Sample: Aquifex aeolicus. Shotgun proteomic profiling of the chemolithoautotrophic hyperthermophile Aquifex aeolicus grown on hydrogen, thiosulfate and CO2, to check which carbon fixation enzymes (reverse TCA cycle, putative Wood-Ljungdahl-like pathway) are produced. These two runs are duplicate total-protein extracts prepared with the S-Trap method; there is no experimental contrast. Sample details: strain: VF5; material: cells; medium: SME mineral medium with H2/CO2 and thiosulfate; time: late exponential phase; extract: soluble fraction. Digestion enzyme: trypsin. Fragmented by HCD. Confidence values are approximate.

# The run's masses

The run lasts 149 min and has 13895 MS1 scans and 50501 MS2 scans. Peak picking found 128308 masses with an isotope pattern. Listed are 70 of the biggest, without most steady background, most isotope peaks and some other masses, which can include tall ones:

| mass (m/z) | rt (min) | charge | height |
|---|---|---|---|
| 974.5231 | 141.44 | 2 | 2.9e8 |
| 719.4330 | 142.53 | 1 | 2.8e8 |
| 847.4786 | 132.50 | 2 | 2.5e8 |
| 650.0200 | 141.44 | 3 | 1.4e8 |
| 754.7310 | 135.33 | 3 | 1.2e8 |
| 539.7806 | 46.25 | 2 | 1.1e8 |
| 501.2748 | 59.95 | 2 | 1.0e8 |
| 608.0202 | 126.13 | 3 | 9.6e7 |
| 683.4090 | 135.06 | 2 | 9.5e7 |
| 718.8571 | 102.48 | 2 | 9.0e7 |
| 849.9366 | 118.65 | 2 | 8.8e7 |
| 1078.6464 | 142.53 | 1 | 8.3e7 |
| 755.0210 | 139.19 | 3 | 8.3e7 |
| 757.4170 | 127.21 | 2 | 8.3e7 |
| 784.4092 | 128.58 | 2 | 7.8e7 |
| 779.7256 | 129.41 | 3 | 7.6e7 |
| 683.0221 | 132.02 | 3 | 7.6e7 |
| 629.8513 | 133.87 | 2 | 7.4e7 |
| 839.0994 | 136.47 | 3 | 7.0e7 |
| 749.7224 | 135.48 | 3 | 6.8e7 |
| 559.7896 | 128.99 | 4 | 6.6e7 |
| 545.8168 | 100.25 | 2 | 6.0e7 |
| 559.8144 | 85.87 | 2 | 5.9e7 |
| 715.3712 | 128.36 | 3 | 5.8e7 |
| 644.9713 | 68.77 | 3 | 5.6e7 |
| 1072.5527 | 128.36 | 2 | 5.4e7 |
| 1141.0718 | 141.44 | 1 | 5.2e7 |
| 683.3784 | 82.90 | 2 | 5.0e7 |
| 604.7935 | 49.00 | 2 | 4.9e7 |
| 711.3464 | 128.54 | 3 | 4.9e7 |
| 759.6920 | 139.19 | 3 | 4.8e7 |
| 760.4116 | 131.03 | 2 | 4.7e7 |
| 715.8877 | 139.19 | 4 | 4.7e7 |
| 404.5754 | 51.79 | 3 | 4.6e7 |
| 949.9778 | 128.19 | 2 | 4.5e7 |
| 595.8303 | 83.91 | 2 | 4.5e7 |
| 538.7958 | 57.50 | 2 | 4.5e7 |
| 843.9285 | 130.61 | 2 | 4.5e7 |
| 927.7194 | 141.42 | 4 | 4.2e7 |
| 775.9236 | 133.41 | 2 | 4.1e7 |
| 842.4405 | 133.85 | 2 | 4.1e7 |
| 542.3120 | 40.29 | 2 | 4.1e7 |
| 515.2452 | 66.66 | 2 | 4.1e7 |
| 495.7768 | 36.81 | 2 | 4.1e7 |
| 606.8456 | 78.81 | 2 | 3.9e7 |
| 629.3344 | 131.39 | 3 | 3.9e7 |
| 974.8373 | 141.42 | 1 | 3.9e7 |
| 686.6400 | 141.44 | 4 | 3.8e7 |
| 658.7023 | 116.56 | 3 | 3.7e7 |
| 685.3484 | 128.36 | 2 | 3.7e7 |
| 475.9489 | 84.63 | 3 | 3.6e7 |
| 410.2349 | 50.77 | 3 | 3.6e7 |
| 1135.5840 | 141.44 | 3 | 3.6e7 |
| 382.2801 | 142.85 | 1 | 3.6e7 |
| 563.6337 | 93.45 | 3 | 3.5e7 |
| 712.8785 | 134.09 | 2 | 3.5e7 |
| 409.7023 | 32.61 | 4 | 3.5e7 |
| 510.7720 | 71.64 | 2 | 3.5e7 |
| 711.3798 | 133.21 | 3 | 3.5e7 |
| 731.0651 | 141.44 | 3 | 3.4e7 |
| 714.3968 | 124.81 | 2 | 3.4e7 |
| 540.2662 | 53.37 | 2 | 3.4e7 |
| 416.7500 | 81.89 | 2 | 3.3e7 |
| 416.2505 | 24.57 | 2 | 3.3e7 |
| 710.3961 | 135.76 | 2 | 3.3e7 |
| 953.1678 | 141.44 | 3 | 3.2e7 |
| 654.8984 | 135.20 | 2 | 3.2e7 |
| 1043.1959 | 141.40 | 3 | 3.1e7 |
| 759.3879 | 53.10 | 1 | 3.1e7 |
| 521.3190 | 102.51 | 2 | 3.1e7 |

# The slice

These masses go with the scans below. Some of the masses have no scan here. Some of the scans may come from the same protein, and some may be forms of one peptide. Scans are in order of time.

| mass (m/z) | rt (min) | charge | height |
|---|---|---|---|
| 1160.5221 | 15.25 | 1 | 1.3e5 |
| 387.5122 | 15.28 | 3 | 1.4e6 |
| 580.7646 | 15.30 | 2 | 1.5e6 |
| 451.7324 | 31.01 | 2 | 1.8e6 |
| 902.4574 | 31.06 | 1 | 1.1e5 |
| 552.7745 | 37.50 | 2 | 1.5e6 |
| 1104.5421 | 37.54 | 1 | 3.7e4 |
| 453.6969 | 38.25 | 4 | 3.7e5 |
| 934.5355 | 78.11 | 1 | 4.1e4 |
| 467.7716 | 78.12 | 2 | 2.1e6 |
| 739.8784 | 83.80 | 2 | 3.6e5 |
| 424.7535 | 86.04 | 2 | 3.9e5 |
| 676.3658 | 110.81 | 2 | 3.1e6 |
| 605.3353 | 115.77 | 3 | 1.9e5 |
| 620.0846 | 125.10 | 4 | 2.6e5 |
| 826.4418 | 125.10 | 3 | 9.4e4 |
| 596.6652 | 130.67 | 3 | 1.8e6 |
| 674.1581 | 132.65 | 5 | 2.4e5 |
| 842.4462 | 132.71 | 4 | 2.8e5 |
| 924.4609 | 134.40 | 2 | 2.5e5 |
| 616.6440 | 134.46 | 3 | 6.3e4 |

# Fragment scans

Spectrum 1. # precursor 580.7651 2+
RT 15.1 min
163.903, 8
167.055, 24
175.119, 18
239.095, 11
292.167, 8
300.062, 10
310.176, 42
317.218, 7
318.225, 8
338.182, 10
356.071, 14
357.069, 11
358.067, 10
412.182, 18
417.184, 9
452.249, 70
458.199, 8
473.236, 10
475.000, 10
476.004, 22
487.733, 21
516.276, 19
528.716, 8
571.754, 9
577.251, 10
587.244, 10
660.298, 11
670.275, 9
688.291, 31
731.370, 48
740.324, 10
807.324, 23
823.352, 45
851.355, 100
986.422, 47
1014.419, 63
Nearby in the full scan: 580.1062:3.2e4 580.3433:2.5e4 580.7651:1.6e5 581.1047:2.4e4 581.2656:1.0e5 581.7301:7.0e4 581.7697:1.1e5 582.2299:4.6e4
Peak assignments: y2 +YK 310.176; y3 +Y 473.236; y7++ 487.733; b4 458.199; b5 +E 587.244; b6 +T 688.291; b7 +Y 851.355; b8 +Y 1014.419; y2-H2O 292.167; b6-H2O 670.275; a6 660.298; a8 986.422
Suggested sequence: GEDRETYYK (99%)
Protein: Adenosylhomocysteinase (ahcY, O67240)

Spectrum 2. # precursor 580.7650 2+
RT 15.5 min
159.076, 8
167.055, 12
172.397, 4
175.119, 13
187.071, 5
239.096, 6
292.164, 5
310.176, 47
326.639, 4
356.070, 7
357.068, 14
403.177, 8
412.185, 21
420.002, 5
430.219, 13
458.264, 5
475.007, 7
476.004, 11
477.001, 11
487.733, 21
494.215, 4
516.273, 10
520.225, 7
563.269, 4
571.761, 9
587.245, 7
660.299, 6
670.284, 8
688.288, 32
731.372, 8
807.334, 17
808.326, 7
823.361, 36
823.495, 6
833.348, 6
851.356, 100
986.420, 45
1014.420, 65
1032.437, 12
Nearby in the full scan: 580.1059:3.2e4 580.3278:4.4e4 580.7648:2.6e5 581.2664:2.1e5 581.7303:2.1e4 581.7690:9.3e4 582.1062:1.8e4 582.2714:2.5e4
Same precursor as scan 1 and at about the same time. Shared peaks include scan 1's b5, b6, b7, b8, y2 and y7++.
Peak assignments: y2 +YK 310.176; y6++ 430.219; y7++ +D 487.733; b2 +GE 187.071; b5 +DRE 587.245; b6 +T 688.288; b7 +Y 851.356; b8 +Y 1014.420; y2-H2O 292.164; b6-H2O 670.284; b7-H2O 833.348; a2 159.076; a6 660.299; a7 823.361; a8 986.420; precursor-H2O++ 571.761
Suggested sequence: GEDRETYYK (99%)
Protein: Adenosylhomocysteinase (ahcY, O67240)

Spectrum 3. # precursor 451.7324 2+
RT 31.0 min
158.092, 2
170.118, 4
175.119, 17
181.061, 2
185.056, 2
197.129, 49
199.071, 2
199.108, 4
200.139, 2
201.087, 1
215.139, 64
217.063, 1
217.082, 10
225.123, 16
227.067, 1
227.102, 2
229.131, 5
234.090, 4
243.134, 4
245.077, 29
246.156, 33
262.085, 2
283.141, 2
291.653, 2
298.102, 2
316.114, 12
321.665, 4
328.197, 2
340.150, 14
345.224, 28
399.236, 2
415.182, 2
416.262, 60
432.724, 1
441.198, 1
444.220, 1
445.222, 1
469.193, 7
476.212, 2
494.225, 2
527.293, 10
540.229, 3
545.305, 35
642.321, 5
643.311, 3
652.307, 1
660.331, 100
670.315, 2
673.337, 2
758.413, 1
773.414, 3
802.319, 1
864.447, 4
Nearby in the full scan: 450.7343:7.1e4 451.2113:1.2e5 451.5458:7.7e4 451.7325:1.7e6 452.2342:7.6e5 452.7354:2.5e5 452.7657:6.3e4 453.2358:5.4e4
Peak assignments: y1 +R 175.119; y2 +A 246.156; y3 +V 345.224; y4 +A 416.262; y5 +E 545.305; y6 +D 660.331; y7 +I 773.414; b2 +EI 243.134; y1-NH3 158.092; y2-NH3 229.131; y3-NH3 328.197; y4-NH3 399.236; y5-H2O 527.293; y6-H2O 642.321; y6-H2O++ 321.665; b2-H2O 225.123; b3-H2O 340.150; b4-H2O 469.193; b5-H2O 540.229; a2 215.139; EA internal 201.087; DE-CO internal 217.082; DE-H2O internal 227.067; DE internal 245.077; DEA-H2O internal 298.102; DEA internal 316.114; DEAV internal 415.182
Suggested sequence: EIDEAVAR (99%)
Protein: Adenosylhomocysteinase (ahcY, O67240)

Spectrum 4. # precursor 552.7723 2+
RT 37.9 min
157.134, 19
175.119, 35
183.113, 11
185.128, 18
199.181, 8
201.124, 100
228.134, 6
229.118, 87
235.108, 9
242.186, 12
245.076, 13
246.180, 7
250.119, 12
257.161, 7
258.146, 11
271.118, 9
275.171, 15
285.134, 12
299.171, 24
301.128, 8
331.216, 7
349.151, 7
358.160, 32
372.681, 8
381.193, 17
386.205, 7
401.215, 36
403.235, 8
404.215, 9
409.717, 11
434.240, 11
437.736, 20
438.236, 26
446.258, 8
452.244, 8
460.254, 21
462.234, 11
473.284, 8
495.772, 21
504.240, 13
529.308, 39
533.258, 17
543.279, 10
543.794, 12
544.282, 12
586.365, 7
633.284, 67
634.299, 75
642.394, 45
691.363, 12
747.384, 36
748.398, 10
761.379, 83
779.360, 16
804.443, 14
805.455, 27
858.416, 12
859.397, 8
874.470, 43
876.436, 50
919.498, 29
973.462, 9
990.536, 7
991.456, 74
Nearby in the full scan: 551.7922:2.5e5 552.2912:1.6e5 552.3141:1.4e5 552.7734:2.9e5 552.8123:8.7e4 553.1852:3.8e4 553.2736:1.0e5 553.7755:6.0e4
Peak assignments: y2 +QK 275.171; y3 +E 404.215; y4 +E 533.258; y5 +T 634.299; y6 +L 747.384; y7 +E 876.436; y8 +D 991.456; b2 +ID 229.118; b3 +E 358.160; y2-H2O 257.161; y2-NH3 258.146; y3-H2O 386.205; y7-H2O 858.416; y7-NH3 859.397; y8-H2O 973.462; a2 201.124
Suggested sequence: IDELTEEQK (99%)
Protein: Adenosylhomocysteinase (ahcY, O67240)

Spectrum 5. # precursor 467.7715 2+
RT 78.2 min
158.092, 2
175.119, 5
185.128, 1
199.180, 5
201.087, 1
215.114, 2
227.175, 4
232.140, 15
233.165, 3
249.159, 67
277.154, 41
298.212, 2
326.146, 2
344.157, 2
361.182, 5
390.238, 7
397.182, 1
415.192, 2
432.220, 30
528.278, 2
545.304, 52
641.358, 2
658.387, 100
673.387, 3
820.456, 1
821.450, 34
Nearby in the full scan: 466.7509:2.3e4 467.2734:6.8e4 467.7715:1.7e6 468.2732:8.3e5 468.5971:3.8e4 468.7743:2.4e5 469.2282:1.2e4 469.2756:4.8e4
Peak assignments: y1 +R 175.119; y2 +G 232.140; y3 +E 361.182; y4 +A 432.220; y5 +L 545.304; y6 +L 658.387; y7 +Y 821.450; b2 +IY 277.154; b3 +L 390.238; y1-NH3 158.092; y2-NH3 215.114; y3-NH3 344.157; y4-NH3 415.192; y5-NH3 528.278; y6-NH3 641.358; a2 249.159; LA internal 185.128; LL-CO internal 199.180; AE internal 201.087; LL internal 227.175; LLA internal 298.212
Suggested sequence: IYLLAEGR (99%)
Protein: Adenosylhomocysteinase (ahcY, O67240)

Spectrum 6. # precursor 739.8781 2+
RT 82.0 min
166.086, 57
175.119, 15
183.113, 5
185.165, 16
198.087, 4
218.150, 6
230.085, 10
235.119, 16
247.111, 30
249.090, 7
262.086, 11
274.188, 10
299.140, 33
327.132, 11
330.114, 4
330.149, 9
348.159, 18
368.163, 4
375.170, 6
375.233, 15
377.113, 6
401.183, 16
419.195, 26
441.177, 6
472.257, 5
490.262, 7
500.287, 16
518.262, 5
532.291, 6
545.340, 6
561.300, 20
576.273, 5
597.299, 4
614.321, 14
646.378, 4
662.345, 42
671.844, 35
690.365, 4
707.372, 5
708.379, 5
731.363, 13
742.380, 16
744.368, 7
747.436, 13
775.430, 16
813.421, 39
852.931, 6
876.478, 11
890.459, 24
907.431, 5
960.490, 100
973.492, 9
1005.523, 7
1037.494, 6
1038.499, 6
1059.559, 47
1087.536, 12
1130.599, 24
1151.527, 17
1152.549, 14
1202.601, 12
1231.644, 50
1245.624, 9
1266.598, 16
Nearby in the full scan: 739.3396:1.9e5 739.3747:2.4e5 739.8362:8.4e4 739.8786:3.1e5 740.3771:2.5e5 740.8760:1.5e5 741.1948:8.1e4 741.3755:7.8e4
Peak assignments: y1 +R 175.119; y5 545.340; y7 +TT 747.436; y8 +E 876.478; y9 +E 1005.523; y10 +M(ox) 1152.549; y12 +GG 1266.598; y12-CH4SO 1202.601; a2 185.165; precursor-NH3++ 731.363
Suggested sequence: VLGGM(ox)EETTTGVIR (90%)
Protein: Adenosylhomocysteinase (ahcY, O67240)
Likely also present: VM(ox)TAVFAQNPEVR (2+), giving b2 247.111; y2 274.188; b3 348.159; b4 419.195; b5 518.262; y5 614.321; y6 742.380; y7 813.421; y8 960.490; y9 1059.559; y10 1130.599; y11 1231.644

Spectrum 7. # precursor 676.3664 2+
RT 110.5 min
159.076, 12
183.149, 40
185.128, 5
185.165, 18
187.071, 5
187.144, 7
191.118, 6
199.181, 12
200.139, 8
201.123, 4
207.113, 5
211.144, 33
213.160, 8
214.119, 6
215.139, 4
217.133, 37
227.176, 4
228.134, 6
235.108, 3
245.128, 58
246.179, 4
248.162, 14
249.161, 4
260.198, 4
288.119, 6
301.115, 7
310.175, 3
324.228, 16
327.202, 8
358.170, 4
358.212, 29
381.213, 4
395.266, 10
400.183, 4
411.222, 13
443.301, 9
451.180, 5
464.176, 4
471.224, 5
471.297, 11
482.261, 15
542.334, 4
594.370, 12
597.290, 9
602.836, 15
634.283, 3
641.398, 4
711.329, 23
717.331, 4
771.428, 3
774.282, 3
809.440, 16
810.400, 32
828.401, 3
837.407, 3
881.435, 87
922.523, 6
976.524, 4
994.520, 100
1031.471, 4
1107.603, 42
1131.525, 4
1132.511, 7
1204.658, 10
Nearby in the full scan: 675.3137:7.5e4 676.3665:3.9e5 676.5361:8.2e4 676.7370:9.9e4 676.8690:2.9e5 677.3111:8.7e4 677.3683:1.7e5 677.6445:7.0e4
Peak assignments: y2 +TK 248.162; y3 +Y 411.222; y4 +A 482.261; y5 +D 597.290; y6 +N 711.329; y7 +V 810.400; y8 +A 881.435; y9 +I 994.520; y10 +I 1107.603; y11 +P 1204.658; y11++ 602.836; b2 +FP 245.128; b3 +I 358.212; b4 +I 471.297; b5 +A 542.334; b6 +V 641.398; a2 217.133; a4 443.301; DA-CO internal 159.076; PI-CO internal 183.149; IA internal 185.128; DA internal 187.071; II-CO internal 199.181; AY-CO internal 207.113; PI internal 211.144; VN internal 214.119; II internal 227.176; AY internal 235.108; NDA internal 301.115; PII internal 324.228; PIIA internal 395.266; AVND internal 400.183; DAYT internal 451.180; NDAY internal 464.176
Suggested sequence: FPIIAVNDAYTK (99%)
Protein: Adenosylhomocysteinase (ahcY, O67240)

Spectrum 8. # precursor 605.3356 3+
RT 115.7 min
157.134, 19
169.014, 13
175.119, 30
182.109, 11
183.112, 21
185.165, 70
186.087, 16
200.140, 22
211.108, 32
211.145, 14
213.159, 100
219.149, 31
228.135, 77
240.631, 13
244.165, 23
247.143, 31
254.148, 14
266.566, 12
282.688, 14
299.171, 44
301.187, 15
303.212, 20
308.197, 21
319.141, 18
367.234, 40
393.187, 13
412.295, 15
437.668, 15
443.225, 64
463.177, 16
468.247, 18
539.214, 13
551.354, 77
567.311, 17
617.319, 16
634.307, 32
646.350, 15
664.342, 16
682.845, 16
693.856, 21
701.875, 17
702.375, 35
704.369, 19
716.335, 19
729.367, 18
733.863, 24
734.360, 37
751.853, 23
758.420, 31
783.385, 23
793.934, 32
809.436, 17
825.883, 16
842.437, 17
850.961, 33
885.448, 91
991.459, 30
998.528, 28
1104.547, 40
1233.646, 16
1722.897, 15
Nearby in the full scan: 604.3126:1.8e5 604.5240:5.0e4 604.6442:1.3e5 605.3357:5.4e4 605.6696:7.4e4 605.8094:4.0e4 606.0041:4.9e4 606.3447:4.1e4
Peak assignments: y5 634.307; y8 +DEL 991.459; y9 +I 1104.547; y12++ +GIK 701.875; y13++ +L 758.420; y14++ +A 793.934; y15++ +N 850.961; b2 +LN 228.135; b3 +A 299.171; y6-H2O 729.367; y15-NH3++ 842.437; b2-NH3 211.108; a2 200.140; LGIK internal 412.295
Suggested sequence: LNALGIKIDELTEEQK (90%)
Protein: Adenosylhomocysteinase (ahcY, O67240)

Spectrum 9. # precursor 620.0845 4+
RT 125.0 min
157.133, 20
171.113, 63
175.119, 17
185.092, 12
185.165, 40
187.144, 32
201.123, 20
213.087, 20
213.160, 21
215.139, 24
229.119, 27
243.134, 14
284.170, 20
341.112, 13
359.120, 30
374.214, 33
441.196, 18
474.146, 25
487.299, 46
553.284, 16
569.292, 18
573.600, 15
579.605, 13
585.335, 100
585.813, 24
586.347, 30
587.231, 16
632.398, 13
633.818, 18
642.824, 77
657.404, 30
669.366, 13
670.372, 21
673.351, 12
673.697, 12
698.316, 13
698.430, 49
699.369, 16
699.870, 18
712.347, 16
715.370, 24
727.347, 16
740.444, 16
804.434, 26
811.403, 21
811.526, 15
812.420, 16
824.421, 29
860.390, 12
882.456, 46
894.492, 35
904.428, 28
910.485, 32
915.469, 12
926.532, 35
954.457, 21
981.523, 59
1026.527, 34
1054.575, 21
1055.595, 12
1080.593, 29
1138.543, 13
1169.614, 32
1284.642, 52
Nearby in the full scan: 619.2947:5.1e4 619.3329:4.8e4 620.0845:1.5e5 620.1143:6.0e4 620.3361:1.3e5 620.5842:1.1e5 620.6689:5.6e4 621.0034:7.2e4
Peak assignments: y2 +HK 284.170; y5 +STL 585.335; y8 +DLI 926.532; y11 +DGA 1169.614; y12 +D 1284.642; y12++ 642.824; y13++ +I 699.369; b2 +AV 171.113; b6 670.372; b8 +PD 882.456; b9 +V 981.523; b10 +V 1080.593; y12-H2O++ 633.818; DDGA internal 359.120; EPDV internal 441.196; y13++ isotope 699.870
Suggested sequence: AVIEKEPDVVIDDGADLISTLHK (99%)
Protein: Adenosylhomocysteinase (ahcY, O67240)

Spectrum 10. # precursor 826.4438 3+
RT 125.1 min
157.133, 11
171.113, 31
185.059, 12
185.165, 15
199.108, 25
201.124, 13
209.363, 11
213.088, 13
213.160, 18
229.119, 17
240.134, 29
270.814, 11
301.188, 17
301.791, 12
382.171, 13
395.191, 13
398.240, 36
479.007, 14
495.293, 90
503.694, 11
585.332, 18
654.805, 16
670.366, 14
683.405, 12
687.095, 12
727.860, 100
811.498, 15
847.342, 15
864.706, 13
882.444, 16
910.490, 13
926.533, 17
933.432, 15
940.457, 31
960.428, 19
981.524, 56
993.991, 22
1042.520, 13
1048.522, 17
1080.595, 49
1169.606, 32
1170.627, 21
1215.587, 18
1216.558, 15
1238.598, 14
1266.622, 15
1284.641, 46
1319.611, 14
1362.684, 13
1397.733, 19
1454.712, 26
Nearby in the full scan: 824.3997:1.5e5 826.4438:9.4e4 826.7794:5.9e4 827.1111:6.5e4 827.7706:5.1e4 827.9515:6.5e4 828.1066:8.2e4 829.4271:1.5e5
Same neutral mass as scan 9, at another charge and at about the same time. Shared peaks include that scan's b6, b8, b9, b10, y5, y8, y11 and y12.
Peak assignments: y5 585.332; y7 +LI 811.498; y8 +D 926.533; y11 +DGA 1169.606; y12 +D 1284.641; y13 +I 1397.733; b2 +AV 171.113; b6 670.366; b8 +PD 882.444; b9 +V 981.524; b10 +V 1080.595; y12-H2O 1266.622
Suggested sequence: AVIEKEPDVVIDDGADLISTLHK (90%)
Protein: Adenosylhomocysteinase (ahcY, O67240)

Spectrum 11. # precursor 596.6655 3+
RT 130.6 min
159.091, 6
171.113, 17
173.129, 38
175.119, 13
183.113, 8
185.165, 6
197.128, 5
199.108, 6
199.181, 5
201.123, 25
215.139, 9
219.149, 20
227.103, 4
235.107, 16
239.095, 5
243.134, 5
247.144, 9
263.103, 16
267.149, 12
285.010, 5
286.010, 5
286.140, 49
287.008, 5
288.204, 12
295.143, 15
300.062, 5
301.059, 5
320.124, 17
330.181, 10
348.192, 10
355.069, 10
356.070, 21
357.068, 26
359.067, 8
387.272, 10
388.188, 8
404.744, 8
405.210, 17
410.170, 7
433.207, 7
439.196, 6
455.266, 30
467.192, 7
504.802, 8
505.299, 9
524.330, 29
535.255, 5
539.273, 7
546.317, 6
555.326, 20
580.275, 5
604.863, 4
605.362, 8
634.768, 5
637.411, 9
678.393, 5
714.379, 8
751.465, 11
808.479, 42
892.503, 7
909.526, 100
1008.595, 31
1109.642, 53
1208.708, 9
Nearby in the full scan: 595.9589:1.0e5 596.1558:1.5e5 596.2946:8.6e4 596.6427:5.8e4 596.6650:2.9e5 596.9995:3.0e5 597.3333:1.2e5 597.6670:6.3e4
Peak assignments: y1 +R 175.119; y2 +I 288.204; y3 +V 387.272; y4 +H 524.330; y5 +I 637.411; y7 +GN 808.479; y7++ 404.744; y8 +T 909.526; y8++ 455.266; y9 +V 1008.595; y9++ 504.802; y10 +T 1109.642; y10++ 555.326; y11 +V 1208.708; y11++ 604.863; y12++ +F 678.393; b2 +LG 171.113; b3 +D 286.140; b4 +F 433.207; b5 +F 580.275; y8-NH3 892.503; y10-H2O++ 546.317; a4 405.210; VT-CO internal 173.129; VT-H2O internal 183.113; VT internal 201.123; FV-CO internal 219.149; DF-CO internal 235.107; FV internal 247.144; DF internal 263.103; FF-CO internal 267.149; FF internal 295.143; GDF internal 320.124; FVT-H2O internal 330.181; FVT internal 348.192; DFF internal 410.170; GDFF internal 467.192; y9++ isotope 505.299
Suggested sequence: LGDFFVTVTGNIHVIR (99%)
Protein: Adenosylhomocysteinase (ahcY, O67240)

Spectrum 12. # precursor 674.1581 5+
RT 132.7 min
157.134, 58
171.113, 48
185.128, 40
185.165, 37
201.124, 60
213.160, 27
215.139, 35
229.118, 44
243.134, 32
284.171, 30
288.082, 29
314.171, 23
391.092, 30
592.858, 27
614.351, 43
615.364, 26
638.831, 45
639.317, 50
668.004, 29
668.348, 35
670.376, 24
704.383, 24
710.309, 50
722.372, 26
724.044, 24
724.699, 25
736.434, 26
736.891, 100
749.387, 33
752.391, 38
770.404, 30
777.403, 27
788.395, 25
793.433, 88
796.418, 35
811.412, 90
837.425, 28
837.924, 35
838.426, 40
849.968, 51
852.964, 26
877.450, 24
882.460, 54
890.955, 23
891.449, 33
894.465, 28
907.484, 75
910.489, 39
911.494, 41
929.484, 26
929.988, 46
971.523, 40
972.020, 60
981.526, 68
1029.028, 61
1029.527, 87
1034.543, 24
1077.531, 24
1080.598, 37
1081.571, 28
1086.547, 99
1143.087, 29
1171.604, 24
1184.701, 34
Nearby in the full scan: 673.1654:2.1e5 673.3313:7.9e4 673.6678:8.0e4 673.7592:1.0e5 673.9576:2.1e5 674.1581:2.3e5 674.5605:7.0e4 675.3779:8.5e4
Peak assignments: y6 614.351; y7 +Y 777.403; y9 +KE 1034.543; y10 +H 1171.604; y13++ +STL 736.891; y14++ +I 793.433; y15++ +L 849.968; y16++ +D 907.484; y18++ +GA 971.523; y19++ +D 1029.028; y20++ +D 1086.547; y20+++ 724.699; y21++ +I 1143.087; b2 +AV 171.113; b6 670.376; b8 +PD 882.460; b9 +V 981.526; b10 +V 1080.598; y20-H2O++ 1077.531; DDG internal 288.082; DVV internal 314.171; y18++ isotope 972.020; y19++ isotope 1029.527
Suggested sequence: AVIEKEPDVVIDDGADLISTLHKEYPGLAEK via the M+2 peak (99%)
Protein: Adenosylhomocysteinase (ahcY, O67240)

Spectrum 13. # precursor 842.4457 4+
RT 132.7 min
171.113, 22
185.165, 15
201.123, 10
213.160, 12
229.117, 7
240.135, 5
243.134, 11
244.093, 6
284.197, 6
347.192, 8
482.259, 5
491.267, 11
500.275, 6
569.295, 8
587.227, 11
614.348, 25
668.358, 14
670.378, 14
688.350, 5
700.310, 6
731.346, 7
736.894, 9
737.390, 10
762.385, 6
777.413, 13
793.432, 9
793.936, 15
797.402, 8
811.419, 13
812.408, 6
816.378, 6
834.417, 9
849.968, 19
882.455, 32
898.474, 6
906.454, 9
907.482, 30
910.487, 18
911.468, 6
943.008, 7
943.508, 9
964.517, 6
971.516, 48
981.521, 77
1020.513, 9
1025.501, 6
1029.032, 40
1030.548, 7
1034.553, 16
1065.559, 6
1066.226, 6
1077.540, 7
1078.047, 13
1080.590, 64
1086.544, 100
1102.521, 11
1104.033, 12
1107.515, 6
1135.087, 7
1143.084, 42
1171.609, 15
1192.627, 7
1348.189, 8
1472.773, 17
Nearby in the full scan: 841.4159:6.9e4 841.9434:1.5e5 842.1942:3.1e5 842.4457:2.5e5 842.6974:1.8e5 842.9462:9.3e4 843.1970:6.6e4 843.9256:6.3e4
Peak assignments: y3 +AEK 347.192; y6 +PGL 614.348; y7 +Y 777.413; y8 +E 906.454; y9 +K 1034.553; y10 +H 1171.609; y13 +STL 1472.773; y13++ 736.894; y14++ +I 793.432; y15++ +L 849.968; y16++ +D 907.482; y17++ +A 943.008; y18++ +G 971.516; y19++ +D 1029.032; y20++ +D 1086.544; y21++ +I 1143.084; y21+++ 762.385; y22++ +V 1192.627; y25++ +PDV 1348.189; y29+++ 1065.559; b2 +AV 171.113; b3 +I 284.197; b6 +EKE 670.378; b8 +PD 882.455; b9 +V 981.521; b9++ 491.267; b10 +V 1080.590; b29+++ 1030.548; y5-NH3 500.275; y16-H2O++ 898.474; y19-NH3++ 1020.513; y20-H2O++ 1077.540; b9-H2O++ 482.259; VI-CO internal 185.165; IS internal 201.123; VI internal 213.160; ID internal 229.117; IE internal 243.134; DGA internal 244.093; y13++ isotope 737.390; y14++ isotope 793.936; y17++ isotope 943.508; y20-H2O++ isotope 1078.047
Suggested sequence: AVIEKEPDVVIDDGADLISTLHKEYPGLAEK via the M+2 peak (99%)
Protein: Adenosylhomocysteinase (ahcY, O67240)

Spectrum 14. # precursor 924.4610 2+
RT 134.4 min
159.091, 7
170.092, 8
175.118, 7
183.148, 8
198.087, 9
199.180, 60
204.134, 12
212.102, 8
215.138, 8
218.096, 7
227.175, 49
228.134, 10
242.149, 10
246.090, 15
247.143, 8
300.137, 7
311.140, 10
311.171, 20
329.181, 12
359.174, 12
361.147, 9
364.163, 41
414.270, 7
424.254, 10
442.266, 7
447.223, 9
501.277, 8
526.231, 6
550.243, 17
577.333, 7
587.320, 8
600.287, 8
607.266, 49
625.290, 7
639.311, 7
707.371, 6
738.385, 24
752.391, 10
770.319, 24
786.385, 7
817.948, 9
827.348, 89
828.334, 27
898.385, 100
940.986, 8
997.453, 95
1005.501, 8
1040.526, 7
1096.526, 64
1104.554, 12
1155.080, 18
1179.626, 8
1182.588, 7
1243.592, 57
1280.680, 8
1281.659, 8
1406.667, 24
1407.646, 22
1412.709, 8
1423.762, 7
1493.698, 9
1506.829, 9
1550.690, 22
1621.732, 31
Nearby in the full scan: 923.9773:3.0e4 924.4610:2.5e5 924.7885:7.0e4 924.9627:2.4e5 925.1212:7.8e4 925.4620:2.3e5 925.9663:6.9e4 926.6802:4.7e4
Peak assignments: y2 +GK 204.134; y3 +C(cam) 364.163; y4 +W 550.243; y5 +G 607.266; y6 +Y 770.319; y7 +G 827.348; y8 +A 898.385; y9 +V 997.453; y10 +V 1096.526; y11 +F 1243.592; y12 +Y 1406.667; y13 +S 1493.698; y14 +G 1550.690; y15 +A 1621.732; b2 +LL 227.175; b5 +AGS 442.266; b7 +YF 752.391; b5-H2O 424.254; b6-H2O 587.320; b13-H2O 1280.680; a2 199.180; a5 414.270; VAG internal 228.134; LAG internal 242.149; FV internal 247.143; YF internal 311.140; LAGS internal 329.181; W immonium 159.091
Suggested sequence: LLAGSYFVVAGYGWC(cam)GK (90%); LIAGSYFVVAGYGWC(cam)GK (10%)
Protein: Adenosylhomocysteinase (ahcY, O67240)

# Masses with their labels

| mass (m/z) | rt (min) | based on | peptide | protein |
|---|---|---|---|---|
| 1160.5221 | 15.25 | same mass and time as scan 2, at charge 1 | GEDRETYYK | ahcY |
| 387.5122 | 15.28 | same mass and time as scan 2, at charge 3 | GEDRETYYK | ahcY |
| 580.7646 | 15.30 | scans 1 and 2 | GEDRETYYK | ahcY |
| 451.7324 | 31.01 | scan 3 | EIDEAVAR | ahcY |
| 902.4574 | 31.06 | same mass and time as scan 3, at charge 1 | EIDEAVAR | ahcY |
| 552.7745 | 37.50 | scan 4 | IDELTEEQK | ahcY |
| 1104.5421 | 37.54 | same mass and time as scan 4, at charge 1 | IDELTEEQK | ahcY |
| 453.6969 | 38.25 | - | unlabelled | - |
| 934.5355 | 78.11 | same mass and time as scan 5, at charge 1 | IYLLAEGR | ahcY |
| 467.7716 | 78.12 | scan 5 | IYLLAEGR | ahcY |
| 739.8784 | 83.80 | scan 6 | VLGGM(ox)EETTTGVIR | ahcY |
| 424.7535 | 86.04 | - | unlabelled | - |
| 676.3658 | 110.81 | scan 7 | FPIIAVNDAYTK | ahcY |
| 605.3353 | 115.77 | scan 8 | LNALGIKIDELTEEQK | ahcY |
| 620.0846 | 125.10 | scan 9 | AVIEKEPDVVIDDGADLISTLHK | ahcY |
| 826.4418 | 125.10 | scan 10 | AVIEKEPDVVIDDGADLISTLHK | ahcY |
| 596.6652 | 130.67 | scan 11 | LGDFFVTVTGNIHVIR | ahcY |
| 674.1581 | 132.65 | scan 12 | AVIEKEPDVVIDDGADLISTLHKEYPGLAEK via the M+2 peak | ahcY |
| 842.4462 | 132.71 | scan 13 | AVIEKEPDVVIDDGADLISTLHKEYPGLAEK via the M+2 peak | ahcY |
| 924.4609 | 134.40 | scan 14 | LLAGSYFVVAGYGWC(cam)GK | ahcY |
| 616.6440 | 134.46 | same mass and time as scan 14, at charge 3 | LLAGSYFVVAGYGWC(cam)GK | ahcY |

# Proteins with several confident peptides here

- Scans 1, 2, 3, 4, 5, 6, 7, 8, 9, 10, 11, 12, 13 and 14: 11 peptides of Adenosylhomocysteinase (ahcY, O67240). These scans cover residues 101-109, 113-157, 169-180, 204-220, 262-277, 330-337, 383-390 and 393-408 of its 418 residues.